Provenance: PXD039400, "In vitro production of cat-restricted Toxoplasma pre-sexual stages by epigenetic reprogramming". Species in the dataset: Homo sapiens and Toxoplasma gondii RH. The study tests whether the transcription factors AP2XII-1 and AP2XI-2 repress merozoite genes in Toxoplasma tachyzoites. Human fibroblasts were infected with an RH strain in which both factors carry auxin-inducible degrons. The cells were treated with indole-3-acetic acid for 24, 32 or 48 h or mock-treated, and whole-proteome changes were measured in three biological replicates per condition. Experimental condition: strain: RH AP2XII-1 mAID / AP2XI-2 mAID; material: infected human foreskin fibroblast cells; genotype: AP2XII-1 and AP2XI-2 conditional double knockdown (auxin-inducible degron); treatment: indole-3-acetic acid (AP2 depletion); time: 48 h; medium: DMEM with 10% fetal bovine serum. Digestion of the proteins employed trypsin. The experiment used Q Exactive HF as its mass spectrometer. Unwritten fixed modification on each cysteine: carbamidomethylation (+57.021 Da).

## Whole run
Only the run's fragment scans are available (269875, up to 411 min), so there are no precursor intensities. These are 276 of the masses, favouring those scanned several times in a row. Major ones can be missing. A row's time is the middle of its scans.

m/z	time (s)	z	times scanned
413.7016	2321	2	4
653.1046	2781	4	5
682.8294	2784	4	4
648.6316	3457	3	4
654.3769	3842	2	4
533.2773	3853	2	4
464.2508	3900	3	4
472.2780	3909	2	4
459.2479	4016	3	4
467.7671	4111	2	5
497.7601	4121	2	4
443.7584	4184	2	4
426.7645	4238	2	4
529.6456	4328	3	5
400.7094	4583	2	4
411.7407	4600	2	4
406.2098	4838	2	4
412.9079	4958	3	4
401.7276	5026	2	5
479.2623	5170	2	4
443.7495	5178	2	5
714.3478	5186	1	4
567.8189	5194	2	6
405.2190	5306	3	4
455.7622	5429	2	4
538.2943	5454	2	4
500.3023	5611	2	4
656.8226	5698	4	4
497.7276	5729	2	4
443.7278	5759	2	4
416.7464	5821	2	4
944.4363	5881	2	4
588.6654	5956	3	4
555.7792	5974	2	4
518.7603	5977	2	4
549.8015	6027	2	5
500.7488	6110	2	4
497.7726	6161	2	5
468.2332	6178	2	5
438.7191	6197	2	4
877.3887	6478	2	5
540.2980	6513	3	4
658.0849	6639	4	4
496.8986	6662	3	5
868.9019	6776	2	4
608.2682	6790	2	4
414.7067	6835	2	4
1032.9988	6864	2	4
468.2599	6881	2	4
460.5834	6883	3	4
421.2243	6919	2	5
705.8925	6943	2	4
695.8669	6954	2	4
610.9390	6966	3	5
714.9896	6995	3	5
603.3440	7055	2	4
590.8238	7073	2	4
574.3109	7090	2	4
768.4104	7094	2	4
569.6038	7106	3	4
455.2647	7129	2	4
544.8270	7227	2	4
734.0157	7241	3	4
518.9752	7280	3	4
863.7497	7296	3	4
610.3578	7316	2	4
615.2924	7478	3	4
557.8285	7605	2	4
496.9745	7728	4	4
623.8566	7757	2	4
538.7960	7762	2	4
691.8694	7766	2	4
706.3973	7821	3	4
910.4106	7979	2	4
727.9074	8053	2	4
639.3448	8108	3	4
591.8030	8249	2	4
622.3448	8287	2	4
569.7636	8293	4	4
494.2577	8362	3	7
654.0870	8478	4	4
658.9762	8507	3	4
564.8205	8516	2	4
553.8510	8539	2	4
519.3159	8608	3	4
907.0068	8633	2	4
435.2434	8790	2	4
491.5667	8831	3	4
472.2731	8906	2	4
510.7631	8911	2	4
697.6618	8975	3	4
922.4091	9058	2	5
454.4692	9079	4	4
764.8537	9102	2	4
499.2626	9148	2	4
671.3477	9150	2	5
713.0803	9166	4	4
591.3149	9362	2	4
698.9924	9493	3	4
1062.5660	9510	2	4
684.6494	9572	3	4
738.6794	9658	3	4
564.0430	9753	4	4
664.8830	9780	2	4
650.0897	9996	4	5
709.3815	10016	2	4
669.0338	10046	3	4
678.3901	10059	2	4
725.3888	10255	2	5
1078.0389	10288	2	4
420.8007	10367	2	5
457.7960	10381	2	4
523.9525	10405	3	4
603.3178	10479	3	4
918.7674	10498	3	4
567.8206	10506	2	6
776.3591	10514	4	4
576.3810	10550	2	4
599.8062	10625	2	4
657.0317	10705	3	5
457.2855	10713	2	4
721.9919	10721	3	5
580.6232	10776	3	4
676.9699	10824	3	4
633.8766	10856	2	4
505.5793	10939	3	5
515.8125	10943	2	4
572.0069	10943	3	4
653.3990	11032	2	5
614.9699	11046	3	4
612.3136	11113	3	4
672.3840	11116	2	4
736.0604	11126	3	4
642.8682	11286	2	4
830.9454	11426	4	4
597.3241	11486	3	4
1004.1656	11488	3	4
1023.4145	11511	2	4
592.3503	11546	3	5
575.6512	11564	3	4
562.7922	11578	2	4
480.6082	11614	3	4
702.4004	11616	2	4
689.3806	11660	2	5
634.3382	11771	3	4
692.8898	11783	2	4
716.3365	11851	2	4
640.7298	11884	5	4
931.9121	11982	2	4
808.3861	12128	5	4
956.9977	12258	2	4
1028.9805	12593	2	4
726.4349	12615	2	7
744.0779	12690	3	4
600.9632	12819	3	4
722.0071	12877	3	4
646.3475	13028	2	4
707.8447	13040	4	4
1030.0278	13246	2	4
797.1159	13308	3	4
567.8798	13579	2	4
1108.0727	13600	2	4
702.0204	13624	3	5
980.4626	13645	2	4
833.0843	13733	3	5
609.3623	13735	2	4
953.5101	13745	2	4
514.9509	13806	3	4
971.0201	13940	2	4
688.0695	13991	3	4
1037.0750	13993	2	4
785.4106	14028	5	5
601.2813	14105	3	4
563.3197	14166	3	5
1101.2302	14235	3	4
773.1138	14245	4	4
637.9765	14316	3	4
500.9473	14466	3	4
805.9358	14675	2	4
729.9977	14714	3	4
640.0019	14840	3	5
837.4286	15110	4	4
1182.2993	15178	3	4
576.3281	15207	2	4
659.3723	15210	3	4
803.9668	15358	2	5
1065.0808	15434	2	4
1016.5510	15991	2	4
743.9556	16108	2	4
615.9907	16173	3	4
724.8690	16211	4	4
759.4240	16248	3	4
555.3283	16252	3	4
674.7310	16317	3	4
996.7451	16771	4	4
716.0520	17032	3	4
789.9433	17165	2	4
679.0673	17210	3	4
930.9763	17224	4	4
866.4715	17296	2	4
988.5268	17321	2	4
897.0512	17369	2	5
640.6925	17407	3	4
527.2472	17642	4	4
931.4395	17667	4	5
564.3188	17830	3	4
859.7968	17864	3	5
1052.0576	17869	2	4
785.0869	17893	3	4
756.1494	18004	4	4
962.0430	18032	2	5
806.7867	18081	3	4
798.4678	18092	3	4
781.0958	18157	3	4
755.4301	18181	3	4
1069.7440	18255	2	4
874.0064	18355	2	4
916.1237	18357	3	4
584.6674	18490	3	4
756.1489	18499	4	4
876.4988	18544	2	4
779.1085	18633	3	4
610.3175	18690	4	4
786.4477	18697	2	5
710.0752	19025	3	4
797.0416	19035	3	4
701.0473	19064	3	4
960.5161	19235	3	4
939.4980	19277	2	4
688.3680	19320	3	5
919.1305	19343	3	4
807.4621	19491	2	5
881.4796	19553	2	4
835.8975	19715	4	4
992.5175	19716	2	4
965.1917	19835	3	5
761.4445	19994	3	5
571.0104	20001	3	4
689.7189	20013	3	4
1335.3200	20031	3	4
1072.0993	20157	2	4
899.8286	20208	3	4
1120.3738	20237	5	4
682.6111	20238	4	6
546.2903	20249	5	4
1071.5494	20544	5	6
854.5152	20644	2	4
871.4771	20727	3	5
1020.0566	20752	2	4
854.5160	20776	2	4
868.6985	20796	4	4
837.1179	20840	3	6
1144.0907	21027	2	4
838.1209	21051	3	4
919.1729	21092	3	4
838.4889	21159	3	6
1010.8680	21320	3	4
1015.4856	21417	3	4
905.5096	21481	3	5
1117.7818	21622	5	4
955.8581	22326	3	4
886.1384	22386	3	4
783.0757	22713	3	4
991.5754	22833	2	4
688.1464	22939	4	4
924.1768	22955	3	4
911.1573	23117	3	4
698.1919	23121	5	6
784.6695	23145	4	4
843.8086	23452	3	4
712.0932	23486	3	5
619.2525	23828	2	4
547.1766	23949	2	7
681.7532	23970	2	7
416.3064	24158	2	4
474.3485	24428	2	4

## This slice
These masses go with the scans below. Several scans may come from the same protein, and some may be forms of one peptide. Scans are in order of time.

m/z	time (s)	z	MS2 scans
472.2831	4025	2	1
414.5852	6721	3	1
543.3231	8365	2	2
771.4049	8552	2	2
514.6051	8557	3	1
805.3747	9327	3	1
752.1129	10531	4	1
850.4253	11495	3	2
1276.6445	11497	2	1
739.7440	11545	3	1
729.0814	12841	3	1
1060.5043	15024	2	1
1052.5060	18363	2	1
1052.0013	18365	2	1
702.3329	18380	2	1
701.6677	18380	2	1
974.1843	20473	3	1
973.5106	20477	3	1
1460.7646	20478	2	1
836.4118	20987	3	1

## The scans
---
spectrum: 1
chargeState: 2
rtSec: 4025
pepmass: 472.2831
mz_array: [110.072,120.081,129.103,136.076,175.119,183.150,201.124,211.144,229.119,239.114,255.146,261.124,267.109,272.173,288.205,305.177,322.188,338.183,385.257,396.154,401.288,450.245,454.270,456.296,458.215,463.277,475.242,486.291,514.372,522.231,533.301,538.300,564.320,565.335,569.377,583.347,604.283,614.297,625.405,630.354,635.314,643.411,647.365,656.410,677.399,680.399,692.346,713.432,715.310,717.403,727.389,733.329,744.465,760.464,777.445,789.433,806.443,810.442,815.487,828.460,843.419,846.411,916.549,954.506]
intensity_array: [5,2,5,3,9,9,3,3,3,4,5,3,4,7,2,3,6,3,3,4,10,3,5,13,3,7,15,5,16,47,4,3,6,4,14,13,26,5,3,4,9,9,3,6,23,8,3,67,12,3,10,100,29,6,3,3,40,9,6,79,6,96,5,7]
Best hit: QATEILLR
Match probability: 90%
Fragment ions: y(1) (175.12); y(2) (288.21); y(3) (401.29); y(4) (514.37); y(5) (643.41); y(6) (744.47); y(7) (815.49); y(5)-H2O (625.41); prec-H2O++ (463.28)
Probable co-eluting peptide: IDGSLAIPR, charge 2, m/z 471.28; its peaks: b(2) (229.12); y(2) (272.17); y(3) (385.26); y(4) (456.30); y(5) (569.38); y(6) (656.41); y(7) (713.43); y(8) (828.46)

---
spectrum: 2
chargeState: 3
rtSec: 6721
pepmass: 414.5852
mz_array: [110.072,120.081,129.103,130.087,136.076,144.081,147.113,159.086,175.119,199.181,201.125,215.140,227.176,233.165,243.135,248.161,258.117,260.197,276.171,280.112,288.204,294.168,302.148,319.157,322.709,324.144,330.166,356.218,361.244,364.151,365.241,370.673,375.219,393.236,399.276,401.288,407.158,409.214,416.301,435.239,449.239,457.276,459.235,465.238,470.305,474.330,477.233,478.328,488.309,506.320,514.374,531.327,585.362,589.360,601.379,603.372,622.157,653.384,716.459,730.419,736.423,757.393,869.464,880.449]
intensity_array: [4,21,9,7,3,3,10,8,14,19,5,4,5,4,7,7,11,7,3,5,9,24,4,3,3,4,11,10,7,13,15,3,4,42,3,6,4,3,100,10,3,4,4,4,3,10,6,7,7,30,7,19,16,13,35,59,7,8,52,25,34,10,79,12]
Best hit: RHVLFTDLIK
Match probability: 99%
Fragment ions: y(1) (147.11); y(2) (260.20); y(4) (488.31); y(5) (589.36); y(6) (736.42); b(2) (294.17); b(3) (393.24); b(4) (506.32); b(5) (653.38); b(7) (869.46); b(7)++ (435.24); y(1)-H2O (129.10); y(1)-NH3 (130.09); a(3) (365.24); a(4) (478.33); TDL internal (330.17); FTD internal (364.15); LFTD internal (477.23); imm H (110.07); imm F (120.08)

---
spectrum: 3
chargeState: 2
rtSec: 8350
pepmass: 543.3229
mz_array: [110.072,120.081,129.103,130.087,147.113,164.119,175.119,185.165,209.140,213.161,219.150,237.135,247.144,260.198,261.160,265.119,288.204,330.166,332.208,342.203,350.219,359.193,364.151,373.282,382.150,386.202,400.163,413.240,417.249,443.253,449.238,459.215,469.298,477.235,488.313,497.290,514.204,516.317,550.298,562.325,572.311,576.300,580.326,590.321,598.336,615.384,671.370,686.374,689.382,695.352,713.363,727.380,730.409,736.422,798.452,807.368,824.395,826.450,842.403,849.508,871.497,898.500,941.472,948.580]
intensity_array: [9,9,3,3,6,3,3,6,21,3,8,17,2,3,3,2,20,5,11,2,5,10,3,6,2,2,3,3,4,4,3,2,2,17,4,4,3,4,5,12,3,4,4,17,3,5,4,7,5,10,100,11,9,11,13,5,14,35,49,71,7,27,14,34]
Against scan 2, the neutral mass is about 156.10 Da lighter. Shared peaks include scan 2's y(1), y(2), y(4) and y(6). Shifted by that mass: scan 2's b(3) to 237.14 (b(2) here), b(4) to 350.22 (b(3) here), b(5) to 497.29 (b(4) here), b(7) to 713.36 (b(6) here).
Best hit: HVLFTDLIK
Match probability: 99%
Fragment ions: y(1) (147.11); y(2) (260.20); y(3) (373.28); y(4) (488.31); y(6) (736.42); y(7) (849.51); y(8) (948.58); b(2) (237.14); b(3) (350.22); b(4) (497.29); b(5) (598.34); b(6) (713.36); b(7) (826.45); y(1)-H2O (129.10); y(1)-NH3 (130.09); b(3)-H2O (332.21); b(5)-H2O (580.33); b(6)-H2O (695.35); a(2) (209.14); a(7) (798.45); VL-CO internal (185.17); VL internal (213.16); LF internal (261.16); TDL internal (330.17); DLI internal (342.20); FTD internal (364.15); TDLI internal (443.25); LFTD internal (477.24); imm H (110.07); imm F (120.08)

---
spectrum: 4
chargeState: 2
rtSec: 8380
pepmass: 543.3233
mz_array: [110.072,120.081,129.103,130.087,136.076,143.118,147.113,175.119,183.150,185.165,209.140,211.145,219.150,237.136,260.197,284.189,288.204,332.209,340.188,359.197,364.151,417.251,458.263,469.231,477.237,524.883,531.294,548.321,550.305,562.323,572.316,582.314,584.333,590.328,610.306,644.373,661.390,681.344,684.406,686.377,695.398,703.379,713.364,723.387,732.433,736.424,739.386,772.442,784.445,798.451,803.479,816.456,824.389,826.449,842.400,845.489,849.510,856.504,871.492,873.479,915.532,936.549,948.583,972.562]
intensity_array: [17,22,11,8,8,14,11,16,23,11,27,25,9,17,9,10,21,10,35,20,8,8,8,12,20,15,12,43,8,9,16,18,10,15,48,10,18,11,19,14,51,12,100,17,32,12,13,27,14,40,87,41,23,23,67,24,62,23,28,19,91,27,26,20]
Same precursor as scan 3. Recurring here: scan 3's b(2), b(6), b(7), y(1), y(2), y(6), y(7) and y(8).
Best hit: HVLFTDLIK
Match probability: 99%
Fragment ions: y(1) (147.11); y(2) (260.20); y(6) (736.42); y(7) (849.51); y(8) (948.58); b(2) (237.14); b(6) (713.36); b(7) (826.45); y(1)-H2O (129.10); y(1)-NH3 (130.09); b(3)-H2O (332.21); a(2) (209.14); a(7) (798.45); FTD internal (364.15); LFTD internal (477.24); imm H (110.07); imm F (120.08)

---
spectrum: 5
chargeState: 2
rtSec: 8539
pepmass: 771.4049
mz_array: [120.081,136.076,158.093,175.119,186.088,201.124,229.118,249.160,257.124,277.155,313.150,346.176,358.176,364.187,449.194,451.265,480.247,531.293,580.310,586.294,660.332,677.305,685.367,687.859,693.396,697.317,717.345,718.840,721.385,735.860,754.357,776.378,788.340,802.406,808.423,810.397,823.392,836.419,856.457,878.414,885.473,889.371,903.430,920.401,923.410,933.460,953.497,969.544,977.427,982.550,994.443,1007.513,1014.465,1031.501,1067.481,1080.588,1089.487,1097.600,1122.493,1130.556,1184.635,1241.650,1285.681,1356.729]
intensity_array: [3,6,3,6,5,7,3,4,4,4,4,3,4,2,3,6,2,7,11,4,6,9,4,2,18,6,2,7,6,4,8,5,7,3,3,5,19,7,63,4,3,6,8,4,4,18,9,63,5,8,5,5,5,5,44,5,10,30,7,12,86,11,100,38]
Best hit: NAATSQLYIELYR
Match probability: 99%
Fragment ions: y(1) (175.12); y(3) (451.27); y(4) (580.31); y(5) (693.40); y(6) (856.46); y(7) (969.54); y(8) (1097.60); y(9) (1184.64); y(10) (1285.68); y(11) (1356.73); b(2) (186.09); b(3) (257.12); b(4) (358.18); a(2) (158.09); LY-CO internal (249.16); LY internal (277.16); imm Y (136.08)

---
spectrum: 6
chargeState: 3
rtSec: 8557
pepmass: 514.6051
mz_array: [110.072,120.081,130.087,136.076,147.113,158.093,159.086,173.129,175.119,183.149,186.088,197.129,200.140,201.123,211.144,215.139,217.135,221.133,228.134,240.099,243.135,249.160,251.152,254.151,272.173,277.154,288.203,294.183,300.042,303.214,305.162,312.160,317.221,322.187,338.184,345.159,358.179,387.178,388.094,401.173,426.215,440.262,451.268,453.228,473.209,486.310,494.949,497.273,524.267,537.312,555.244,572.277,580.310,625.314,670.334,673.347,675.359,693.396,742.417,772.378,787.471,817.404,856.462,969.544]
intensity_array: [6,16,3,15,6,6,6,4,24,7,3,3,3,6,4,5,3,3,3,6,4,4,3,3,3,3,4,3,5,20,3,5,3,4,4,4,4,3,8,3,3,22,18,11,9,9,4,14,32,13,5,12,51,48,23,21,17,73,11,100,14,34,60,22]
The same neutral mass as scan 5, at another charge and at about the same time. The peaks in common include that scan's b(2), y(1), y(3), y(4), y(5), y(6) and y(7).
Best hit: NAATSQLYIELYR
Match probability: 99%
Fragment ions: y(1) (175.12); y(2) (338.18); y(3) (451.27); y(4) (580.31); y(5) (693.40); y(6) (856.46); y(7) (969.54); b(2) (186.09); b(3)-NH3 (240.10); a(2) (158.09); imm Y (136.08)

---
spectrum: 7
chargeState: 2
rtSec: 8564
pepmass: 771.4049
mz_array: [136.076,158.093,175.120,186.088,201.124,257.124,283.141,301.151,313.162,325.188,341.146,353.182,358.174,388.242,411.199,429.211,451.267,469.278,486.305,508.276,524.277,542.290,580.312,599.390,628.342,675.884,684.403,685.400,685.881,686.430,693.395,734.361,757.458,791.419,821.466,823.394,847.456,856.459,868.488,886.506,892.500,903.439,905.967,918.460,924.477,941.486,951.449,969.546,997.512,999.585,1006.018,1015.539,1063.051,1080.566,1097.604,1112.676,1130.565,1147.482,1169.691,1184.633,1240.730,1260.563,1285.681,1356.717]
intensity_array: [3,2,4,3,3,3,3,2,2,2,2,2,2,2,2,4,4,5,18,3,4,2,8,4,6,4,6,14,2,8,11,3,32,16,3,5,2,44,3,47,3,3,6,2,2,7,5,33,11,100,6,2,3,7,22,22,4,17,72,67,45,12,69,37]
Same precursor as scan 5 and at about the same time. Recurring here: scan 5's y(4), y(5), y(6), y(7), y(8), y(9), y(10) and y(11).
Best hit: NAATSQLYIELYR
Match probability: 99%
Fragment ions: y(1) (175.12); y(3) (451.27); y(4) (580.31); y(5) (693.40); y(6) (856.46); y(7) (969.55); y(8) (1097.60); y(9) (1184.63); y(10) (1285.68); y(11) (1356.72); b(2) (186.09); b(3) (257.12); b(4) (358.17); y(8)-NH3 (1080.57); b(4)-NH3 (341.15); a(2) (158.09); imm Y (136.08)
Probable co-eluting peptide: ATQAGILEASIPITR, charge 2, m/z 770.94; its peaks: b(3) (301.15); b(5) (429.21); y(4) (486.31); y(5) (599.39); y(7) (757.46); y(8) (886.51); y(9) (999.59); y(10) (1112.68); y(11) (1169.69); y(12) (1240.73)

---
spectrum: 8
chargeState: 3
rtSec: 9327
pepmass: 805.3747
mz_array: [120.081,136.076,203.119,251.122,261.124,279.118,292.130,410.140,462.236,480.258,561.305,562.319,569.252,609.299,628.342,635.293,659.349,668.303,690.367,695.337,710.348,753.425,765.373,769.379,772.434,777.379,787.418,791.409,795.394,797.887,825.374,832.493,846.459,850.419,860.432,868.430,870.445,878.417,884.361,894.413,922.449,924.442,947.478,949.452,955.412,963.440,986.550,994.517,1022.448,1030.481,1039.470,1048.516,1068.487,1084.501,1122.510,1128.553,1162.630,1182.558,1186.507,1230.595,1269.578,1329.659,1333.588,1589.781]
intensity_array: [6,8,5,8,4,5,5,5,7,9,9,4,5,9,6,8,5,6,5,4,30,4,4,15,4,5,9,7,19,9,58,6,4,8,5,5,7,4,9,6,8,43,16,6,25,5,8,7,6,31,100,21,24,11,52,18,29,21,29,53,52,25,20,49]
Best hit: YQEEFQPYVTVCTHAVWEK
Match probability: 90%
Fragment ions: y(3) (462.24); y(4) (561.31); y(7) (870.45); y(8) (1030.48); y(10) (1230.60); y(11) (1329.66); y(13) (1589.78); y(13)++ (795.39); b(2) (292.13); y(14)-H2O++ (850.42); y(15)-NH3++ (924.44); imm F (120.08); imm Y (136.08)
Probable co-eluting peptide: FMFM(+15.99)DVDTETGFR, charge 2, m/z 806.35; its peaks: b(2) (279.12); y(4) (480.26); y(5) (609.30); y(6) (710.35); y(7) (825.37); y(9) (1039.47); y(10) (1186.51)

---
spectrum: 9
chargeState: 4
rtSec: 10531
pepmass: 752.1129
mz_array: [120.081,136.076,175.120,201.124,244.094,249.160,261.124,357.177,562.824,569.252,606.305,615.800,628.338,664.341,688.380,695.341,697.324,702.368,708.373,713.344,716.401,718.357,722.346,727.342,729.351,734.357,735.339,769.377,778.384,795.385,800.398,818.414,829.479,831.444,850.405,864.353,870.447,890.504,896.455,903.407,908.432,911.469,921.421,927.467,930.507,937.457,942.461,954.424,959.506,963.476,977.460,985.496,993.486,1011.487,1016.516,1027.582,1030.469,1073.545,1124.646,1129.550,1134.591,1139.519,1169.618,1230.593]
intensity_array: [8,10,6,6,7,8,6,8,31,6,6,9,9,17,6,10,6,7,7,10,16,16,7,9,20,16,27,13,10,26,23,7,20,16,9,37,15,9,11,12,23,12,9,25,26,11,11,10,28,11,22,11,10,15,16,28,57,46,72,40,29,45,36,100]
Best hit: LYADKYQEEFQPYVTVCTHAVWEK via the M+1 peak
Match probability: 90%
Fragment ions: y(7) (870.45); y(8) (1030.47); y(9) (1129.55); y(10) (1230.59); y(10)++ (615.80); y(13)++ (795.39); b(8) (1011.49); y(14)-H2O++ (850.41); b(8)-H2O (993.49); a(2) (249.16); imm F (120.08); imm Y (136.08)

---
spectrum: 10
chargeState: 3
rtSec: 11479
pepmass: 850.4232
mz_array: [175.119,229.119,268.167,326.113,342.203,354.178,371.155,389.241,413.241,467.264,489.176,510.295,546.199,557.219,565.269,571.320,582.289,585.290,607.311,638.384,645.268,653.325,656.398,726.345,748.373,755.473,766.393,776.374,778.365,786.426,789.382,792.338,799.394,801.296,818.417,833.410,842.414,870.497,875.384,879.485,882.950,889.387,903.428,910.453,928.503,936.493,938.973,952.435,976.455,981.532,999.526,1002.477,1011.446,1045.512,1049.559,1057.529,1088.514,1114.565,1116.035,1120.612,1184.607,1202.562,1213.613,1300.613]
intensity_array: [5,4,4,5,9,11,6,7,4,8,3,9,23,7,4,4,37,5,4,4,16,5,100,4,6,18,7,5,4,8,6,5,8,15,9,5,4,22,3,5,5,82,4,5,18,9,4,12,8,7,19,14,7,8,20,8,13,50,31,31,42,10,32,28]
Best hit: LDLAPQQIDPSADADEDVPGLLEK
Match probability: 90%
Fragment ions: y(3) (389.24); y(6) (656.40); y(7) (755.47); y(8) (870.50); y(9) (999.53); y(10) (1114.57); y(12) (1300.61); y(15)++ (778.37); b(2) (229.12); b(3) (342.20); b(4) (413.24); b(5) (510.30); b(8) (879.49); y(6)-H2O (638.38); y(9)-H2O (981.53); PGL internal (268.17); PQQ internal (354.18); DPSA internal (371.16); PQQI internal (467.26); PSADAD internal (557.22); PQQID internal (582.29)

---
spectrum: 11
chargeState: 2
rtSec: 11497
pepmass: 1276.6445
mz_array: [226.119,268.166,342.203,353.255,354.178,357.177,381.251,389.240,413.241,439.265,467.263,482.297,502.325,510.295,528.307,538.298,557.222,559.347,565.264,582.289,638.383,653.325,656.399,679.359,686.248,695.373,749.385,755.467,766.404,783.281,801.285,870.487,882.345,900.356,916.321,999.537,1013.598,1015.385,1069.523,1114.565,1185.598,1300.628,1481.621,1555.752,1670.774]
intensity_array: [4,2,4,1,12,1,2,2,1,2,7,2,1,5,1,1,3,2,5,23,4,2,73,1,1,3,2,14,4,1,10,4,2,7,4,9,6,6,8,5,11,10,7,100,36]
Best hit: LDLAPQQIDPSADADEDVPGLLEK via the M+3 peak
Match probability: 99%
Fragment ions: y(3) (389.24); y(4) (502.33); y(5) (559.35); y(6) (656.40); y(7) (755.47); y(8) (870.49); y(9) (999.54); y(10) (1114.57); y(11) (1185.60); y(12) (1300.63); y(15) (1555.75); y(16) (1670.77); b(3) (342.20); b(4) (413.24); b(5) (510.30); b(7) (766.40); y(6)-H2O (638.38); b(7)-NH3 (749.39); a(5) (482.30); PQ internal (226.12); PGL internal (268.17); PQQ internal (354.18); QID internal (357.18); PGLL internal (381.25); PQQI internal (467.26); PSADAD internal (557.22); PQQID internal (582.29)

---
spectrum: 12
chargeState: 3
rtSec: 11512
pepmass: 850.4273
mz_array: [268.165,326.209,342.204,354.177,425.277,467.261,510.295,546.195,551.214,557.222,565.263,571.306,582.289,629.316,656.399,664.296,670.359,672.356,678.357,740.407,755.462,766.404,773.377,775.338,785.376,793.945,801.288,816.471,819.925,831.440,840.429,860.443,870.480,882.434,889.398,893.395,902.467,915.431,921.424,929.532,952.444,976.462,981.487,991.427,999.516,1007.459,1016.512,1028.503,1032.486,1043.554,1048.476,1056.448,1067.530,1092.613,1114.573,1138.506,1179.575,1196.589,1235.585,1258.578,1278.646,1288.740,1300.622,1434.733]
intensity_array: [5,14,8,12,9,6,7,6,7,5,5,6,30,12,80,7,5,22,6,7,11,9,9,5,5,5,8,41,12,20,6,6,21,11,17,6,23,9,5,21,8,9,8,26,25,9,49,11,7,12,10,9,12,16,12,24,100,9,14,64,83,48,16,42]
The same precursor as scan 10. Recurring here: scan 10's b(3), b(5), y(6), y(7), y(8), y(9), y(10) and y(12).
Best hit: LDLAPQQIDPSADADEDVPGLLEK
Match probability: 90%
Fragment ions: y(6) (656.40); y(7) (755.46); y(8) (870.48); y(9) (999.52); y(10) (1114.57); y(12) (1300.62); b(3) (342.20); b(5) (510.30); b(7) (766.40)

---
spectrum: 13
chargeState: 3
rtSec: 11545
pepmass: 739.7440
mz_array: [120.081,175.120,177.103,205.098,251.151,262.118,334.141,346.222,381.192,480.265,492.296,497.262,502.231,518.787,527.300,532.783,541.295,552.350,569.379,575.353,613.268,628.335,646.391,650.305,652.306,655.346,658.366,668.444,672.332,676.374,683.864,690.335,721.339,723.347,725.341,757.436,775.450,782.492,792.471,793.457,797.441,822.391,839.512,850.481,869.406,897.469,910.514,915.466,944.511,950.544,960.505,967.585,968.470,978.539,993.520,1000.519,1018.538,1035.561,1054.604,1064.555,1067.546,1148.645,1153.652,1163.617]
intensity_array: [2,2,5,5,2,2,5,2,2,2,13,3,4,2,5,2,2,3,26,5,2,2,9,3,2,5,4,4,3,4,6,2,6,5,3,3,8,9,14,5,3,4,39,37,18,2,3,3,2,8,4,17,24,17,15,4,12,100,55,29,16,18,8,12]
Best hit: HLLQPSVW(+31.99)AVSQGNVPALIR
Match probability: 90%
Fragment ions: y(1) (175.12); y(5) (569.38); y(6) (668.44); y(7) (782.49); y(8) (839.51); y(10) (1054.60); b(2) (251.15); b(4) (492.30); b(6) (676.37); b(7) (775.45); b(8) (993.52); b(8)++ (497.26); b(9) (1064.56); b(9)++ (532.78); b(10) (1163.62); y(5)-NH3 (552.35); y(9)-NH3 (950.54); b(3)-H2O (346.22); b(6)-H2O (658.37); b(7)-H2O (757.44); PSVW(+31.99) internal (502.23); PSVW(+31.99)AV internal (672.33)

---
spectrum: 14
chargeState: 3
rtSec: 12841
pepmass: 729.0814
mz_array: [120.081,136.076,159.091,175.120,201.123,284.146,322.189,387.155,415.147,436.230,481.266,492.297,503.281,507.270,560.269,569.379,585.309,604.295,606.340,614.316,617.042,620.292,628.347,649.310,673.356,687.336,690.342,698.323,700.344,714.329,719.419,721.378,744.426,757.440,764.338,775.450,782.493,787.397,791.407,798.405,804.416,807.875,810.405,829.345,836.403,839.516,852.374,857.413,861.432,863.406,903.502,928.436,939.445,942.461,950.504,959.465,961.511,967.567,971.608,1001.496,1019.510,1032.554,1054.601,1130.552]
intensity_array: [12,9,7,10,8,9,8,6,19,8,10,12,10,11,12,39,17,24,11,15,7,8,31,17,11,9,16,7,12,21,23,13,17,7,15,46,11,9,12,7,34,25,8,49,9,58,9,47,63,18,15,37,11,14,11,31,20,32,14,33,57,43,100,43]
Compared with scan 13, the neutral mass is about 31.99 Da lighter. Recurring here: scan 13's b(4), b(7), y(1), y(5), y(7), y(8) and y(10). Shifted by that mass, divided by the ion's charge: that scan's b(8) to 961.51, b(8)++ to 481.27, b(9) to 1032.55.
Best hit: HLLQPSVWAVSQGNVPALIR
Match probability: 99%
Fragment ions: y(1) (175.12); y(5) (569.38); y(7) (782.49); y(8) (839.52); y(9) (967.57); y(10) (1054.60); b(4) (492.30); b(7) (775.45); b(8) (961.51); b(8)++ (481.27); b(9) (1032.55); b(7)-H2O (757.44); imm W (159.09)
Probable co-eluting peptide: ITVTEFIETEGTGSLNDVEK, charge 3, m/z 728.03; its peaks: y(5) (604.30); y(7) (804.42); y(8) (861.43); y(10) (1019.51)

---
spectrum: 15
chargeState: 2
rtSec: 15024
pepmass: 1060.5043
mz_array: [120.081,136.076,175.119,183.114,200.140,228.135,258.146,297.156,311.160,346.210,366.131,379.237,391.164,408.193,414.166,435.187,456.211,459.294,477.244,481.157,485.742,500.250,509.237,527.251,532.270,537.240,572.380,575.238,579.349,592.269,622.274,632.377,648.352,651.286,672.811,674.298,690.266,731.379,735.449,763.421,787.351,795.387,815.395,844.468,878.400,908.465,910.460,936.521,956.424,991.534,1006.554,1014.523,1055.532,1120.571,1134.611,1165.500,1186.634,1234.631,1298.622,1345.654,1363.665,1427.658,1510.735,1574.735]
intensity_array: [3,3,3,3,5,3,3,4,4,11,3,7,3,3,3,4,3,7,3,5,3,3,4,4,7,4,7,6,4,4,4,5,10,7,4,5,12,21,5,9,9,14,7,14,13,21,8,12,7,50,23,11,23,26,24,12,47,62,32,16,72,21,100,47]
Best hit: ASTDGLFENEFIM(+15.99)SCLLR via the M+1 peak
Match probability: 90%
Fragment ions: y(1) (175.12); y(5) (648.35); y(6) (795.39); y(7) (908.47); y(8) (1055.53); y(10) (1298.62); y(11) (1427.66); y(12) (1574.74); y(7)-CH4SO (844.47); y(8)-CH4SO (991.53); y(10)-CH4SO (1234.63); y(11)-CH4SO (1363.67); y(12)-CH4SO (1510.74); b(5)-H2O (414.17); b(6)-H2O (527.25); FEN internal (391.16); FIM(+15.99) internal (408.19); EFIM(+15.99) internal (537.24); imm F (120.08)

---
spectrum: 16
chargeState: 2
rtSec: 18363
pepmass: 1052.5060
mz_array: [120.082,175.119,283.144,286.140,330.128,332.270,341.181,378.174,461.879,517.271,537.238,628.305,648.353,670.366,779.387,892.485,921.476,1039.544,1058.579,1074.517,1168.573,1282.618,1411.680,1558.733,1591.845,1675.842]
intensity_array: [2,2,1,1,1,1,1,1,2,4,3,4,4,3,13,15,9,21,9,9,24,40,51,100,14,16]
Best hit: ASTDGLFENEFIMSCLLR via the M+1 peak
Match probability: 99%
Fragment ions: y(1) (175.12); y(5) (648.35); y(6) (779.39); y(7) (892.49); y(8) (1039.54); y(9) (1168.57); y(10) (1282.62); y(11) (1411.68); y(12) (1558.73); DGL internal (286.14); imm F (120.08)

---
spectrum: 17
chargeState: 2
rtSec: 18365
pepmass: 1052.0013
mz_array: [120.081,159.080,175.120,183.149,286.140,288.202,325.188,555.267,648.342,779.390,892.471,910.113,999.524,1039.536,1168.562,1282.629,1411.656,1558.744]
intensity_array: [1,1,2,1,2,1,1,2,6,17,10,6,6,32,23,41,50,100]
Best hit: ASTDGLFENEFIMSCLLR
Match probability: 99%
Fragment ions: y(1) (175.12); y(2) (288.20); y(5) (648.34); y(6) (779.39); y(7) (892.47); y(8) (1039.54); y(9) (1168.56); y(10) (1282.63); y(11) (1411.66); y(12) (1558.74); DGL internal (286.14); imm F (120.08)

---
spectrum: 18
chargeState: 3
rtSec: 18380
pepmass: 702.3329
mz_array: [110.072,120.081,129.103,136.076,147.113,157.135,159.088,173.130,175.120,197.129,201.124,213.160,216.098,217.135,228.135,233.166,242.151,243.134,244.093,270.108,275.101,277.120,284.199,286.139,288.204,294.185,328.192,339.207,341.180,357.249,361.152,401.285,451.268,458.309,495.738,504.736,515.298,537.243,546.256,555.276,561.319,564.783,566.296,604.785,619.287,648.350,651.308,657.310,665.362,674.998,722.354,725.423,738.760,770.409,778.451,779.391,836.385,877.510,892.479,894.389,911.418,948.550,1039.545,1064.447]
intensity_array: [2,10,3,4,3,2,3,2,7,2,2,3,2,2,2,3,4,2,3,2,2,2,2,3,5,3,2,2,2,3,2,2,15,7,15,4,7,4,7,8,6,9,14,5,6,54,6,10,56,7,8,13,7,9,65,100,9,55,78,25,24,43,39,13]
Best hit: ASTDGLFENEFIMSCLLR via the M+2 peak
Match probability: 50%
Next best: ASTDGLFEN(+0.98)EFIMSCLLR via the M+1 peak (prob. 40%)
Fragment ions for the leading candidate: y(1) (175.12); y(2) (288.20); y(3) (401.29); y(4) (561.32); y(5) (648.35); y(6) (779.39); y(7) (892.48); y(8) (1039.55); b(10) (1064.45); DGL internal (286.14); imm F (120.08)

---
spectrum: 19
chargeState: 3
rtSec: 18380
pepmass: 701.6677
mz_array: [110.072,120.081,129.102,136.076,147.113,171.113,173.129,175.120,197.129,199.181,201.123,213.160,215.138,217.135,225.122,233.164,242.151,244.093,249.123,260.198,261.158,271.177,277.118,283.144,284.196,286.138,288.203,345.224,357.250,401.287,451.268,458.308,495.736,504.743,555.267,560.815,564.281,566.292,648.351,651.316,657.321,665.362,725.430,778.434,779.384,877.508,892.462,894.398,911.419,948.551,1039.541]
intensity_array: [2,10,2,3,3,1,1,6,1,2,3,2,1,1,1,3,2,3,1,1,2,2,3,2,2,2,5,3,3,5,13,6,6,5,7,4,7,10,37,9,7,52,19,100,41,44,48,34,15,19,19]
Same neutral mass as scan 17, in a different charge state and at about the same time. The peaks in common include that scan's y(1), y(2), y(5), y(6), y(7) and y(8).
Best hit: ASTDGLFENEFIMSCLLR
Match probability: 90%
Fragment ions: y(1) (175.12); y(2) (288.20); y(3) (401.29); y(5) (648.35); y(6) (779.38); y(7) (892.46); y(8) (1039.54); y(2)-NH3 (271.18); DGL internal (286.14); imm F (120.08)
Probable co-eluting peptide: QSTTHLADGPFAVLVDYIR, charge 3, m/z 701.70; its peaks: y(3) (451.27); y(4) (566.29); y(5) (665.36); y(7) (877.51); b(9) (911.42); y(8) (948.55)

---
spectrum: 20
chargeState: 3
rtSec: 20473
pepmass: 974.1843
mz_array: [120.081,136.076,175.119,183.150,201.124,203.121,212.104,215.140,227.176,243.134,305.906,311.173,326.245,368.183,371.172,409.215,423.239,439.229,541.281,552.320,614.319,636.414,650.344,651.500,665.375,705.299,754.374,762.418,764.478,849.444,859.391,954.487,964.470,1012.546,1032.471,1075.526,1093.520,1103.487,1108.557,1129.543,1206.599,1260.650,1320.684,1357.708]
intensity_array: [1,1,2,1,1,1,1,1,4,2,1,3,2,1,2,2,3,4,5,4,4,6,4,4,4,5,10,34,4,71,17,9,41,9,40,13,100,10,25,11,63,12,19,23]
Best hit: IIVPNVQLSDYDIELIEDSPLEFTR via the M+2 peak
Match probability: 99%
Fragment ions: y(1) (175.12); y(3) (423.24); y(6) (762.42); y(7) (849.44); y(8) (964.47); y(9) (1093.52); y(10) (1206.60); b(2) (227.18); b(3) (326.25); b(6) (636.41); b(7) (764.48); b(12) (1357.71); y(9)-H2O (1075.53); LS internal (201.12); PN internal (212.10); IE-CO internal (215.14); IE internal (243.13); VPN internal (311.17); PNVQ internal (439.23); PNVQL internal (552.32); imm F (120.08); imm Y (136.08)

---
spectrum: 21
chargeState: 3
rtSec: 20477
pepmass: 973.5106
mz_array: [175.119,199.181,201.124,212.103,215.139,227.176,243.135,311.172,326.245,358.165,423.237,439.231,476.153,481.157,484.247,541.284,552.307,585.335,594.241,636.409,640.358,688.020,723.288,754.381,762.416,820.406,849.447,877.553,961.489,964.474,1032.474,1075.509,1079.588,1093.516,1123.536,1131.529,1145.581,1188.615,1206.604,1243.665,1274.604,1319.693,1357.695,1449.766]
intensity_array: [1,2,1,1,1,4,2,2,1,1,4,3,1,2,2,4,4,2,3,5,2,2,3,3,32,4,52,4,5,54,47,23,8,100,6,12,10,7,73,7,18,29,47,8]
Best hit: IIVPNVQLSDYDIELIEDSPLEFTR
Match probability: 99%
Fragment ions: y(1) (175.12); y(3) (423.24); y(6) (762.42); y(7) (849.45); y(8) (964.47); y(9) (1093.52); y(10) (1206.60); y(11) (1319.69); b(2) (227.18); b(3) (326.25); b(6) (636.41); b(8) (877.55); b(12) (1357.70); y(9)-H2O (1075.51); a(2) (199.18); LS internal (201.12); PN internal (212.10); IE-CO internal (215.14); IE internal (243.14); VPN internal (311.17); DIE internal (358.17); PNVQ internal (439.23); SDYD internal (481.16)

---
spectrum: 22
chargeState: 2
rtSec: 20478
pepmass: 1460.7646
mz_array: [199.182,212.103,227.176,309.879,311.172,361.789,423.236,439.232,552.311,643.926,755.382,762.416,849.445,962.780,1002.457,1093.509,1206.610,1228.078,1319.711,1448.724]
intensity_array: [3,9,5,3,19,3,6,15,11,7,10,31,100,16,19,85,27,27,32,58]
Best hit: IIVPNVQLSDYDIELIEDSPLEFTR via the M+2 peak
Match probability: 85%
Fragment ions: y(3) (423.24); y(6) (762.42); y(7) (849.45); y(9) (1093.51); y(10) (1206.61); y(12) (1448.72); b(2) (227.18); a(2) (199.18); PN internal (212.10); VPN internal (311.17); PNVQ internal (439.23); PNVQL internal (552.31)

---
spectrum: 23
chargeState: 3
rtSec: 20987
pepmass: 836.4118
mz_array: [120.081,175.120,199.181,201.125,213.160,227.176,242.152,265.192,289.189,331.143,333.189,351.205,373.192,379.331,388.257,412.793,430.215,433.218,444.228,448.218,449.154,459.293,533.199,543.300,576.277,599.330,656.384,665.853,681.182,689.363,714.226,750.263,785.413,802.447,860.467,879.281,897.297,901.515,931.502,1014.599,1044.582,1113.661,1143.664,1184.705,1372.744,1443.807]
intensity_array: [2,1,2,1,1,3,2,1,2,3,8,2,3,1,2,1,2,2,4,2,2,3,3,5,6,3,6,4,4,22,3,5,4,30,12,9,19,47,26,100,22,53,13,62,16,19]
Best hit: EDAM(+15.99)DTAM(+15.99)PALSVVLACIQAVAAK
Match probability: 90%
Fragment ions: y(3) (289.19); y(4) (388.26); y(5) (459.29); y(8) (860.47); y(9) (931.50); y(10) (1044.58); y(11) (1143.66); b(7) (750.26); b(8) (897.30); y(2)-NH3 (201.13); y(13)-H2O++ (656.38); b(8)-H2O (879.28); AVA internal (242.15); VLAC internal (444.23)
Probable co-eluting peptide: LLAGMAVLVLLQDGTR, charge 2, m/z 835.49; its peaks: y(1) (175.12); b(2) (227.18); y(3) (333.19); y(4) (448.22); y(5) (576.28); y(6) (689.36); y(7) (802.45); y(8) (901.52); y(9) (1014.60); y(10) (1113.66); y(11) (1184.71); y(14) (1443.81)

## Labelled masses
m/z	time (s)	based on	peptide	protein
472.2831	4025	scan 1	QATEILLR	Importin-alpha re-exporter, putative (A0A125YW03)
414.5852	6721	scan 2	RHVLFTDLIK	Importin-alpha re-exporter, putative (A0A125YW03)
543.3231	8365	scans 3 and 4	HVLFTDLIK	Importin-alpha re-exporter, putative (A0A125YW03)
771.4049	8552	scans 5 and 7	NAATSQLYIELYR	Importin-alpha re-exporter, putative (A0A125YW03)
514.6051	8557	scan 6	NAATSQLYIELYR	Importin-alpha re-exporter, putative (A0A125YW03)
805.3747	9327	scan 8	YQEEFQPYVTVCTHAVWEK	Importin-alpha re-exporter, putative (A0A125YW03)
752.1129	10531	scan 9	LYADKYQEEFQPYVTVCTHAVWEK via the M+1 peak	Importin-alpha re-exporter, putative (A0A125YW03)
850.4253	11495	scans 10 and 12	LDLAPQQIDPSADADEDVPGLLEK	Importin-alpha re-exporter, putative (A0A125YW03)
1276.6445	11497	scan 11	LDLAPQQIDPSADADEDVPGLLEK via the M+3 peak	Importin-alpha re-exporter, putative (A0A125YW03)
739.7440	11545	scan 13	HLLQPSVW(+31.99)AVSQGNVPALIR	Importin-alpha re-exporter, putative (A0A125YW03)
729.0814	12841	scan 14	HLLQPSVWAVSQGNVPALIR	Importin-alpha re-exporter, putative (A0A125YW03)
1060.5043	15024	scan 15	ASTDGLFENEFIM(+15.99)SCLLR via the M+1 peak	Importin-alpha re-exporter, putative (A0A125YW03)
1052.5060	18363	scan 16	ASTDGLFENEFIMSCLLR via the M+1 peak	Importin-alpha re-exporter, putative (A0A125YW03)
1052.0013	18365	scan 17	ASTDGLFENEFIMSCLLR	Importin-alpha re-exporter, putative (A0A125YW03)
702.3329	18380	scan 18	ASTDGLFENEFIMSCLLR via the M+2 peak (uncertain)	Importin-alpha re-exporter, putative (A0A125YW03)
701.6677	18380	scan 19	ASTDGLFENEFIMSCLLR	Importin-alpha re-exporter, putative (A0A125YW03)
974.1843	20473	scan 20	IIVPNVQLSDYDIELIEDSPLEFTR via the M+2 peak	Importin-alpha re-exporter, putative (A0A125YW03)
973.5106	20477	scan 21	IIVPNVQLSDYDIELIEDSPLEFTR	Importin-alpha re-exporter, putative (A0A125YW03)
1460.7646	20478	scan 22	IIVPNVQLSDYDIELIEDSPLEFTR via the M+2 peak	Importin-alpha re-exporter, putative (A0A125YW03)
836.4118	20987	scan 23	EDAM(+15.99)DTAM(+15.99)PALSVVLACIQAVAAK	Importin-alpha re-exporter, putative (A0A125YW03)

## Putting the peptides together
- Scans 1, 2, 3, 4, 5, 6, 7, 8, 9, 10, 11, 12, 13, 14, 15, 16, 17, 18, 19, 20, 21, 22 and 23: 11 peptides of Importin-alpha re-exporter, putative (BN1205_056990, A0A125YW03, Toxoplasma gondii). These scans cover residues 293-316, 327-350, 407-431, 616-623, 632-649, 656-679, 748-780 and 788-797 of its 1049 residues.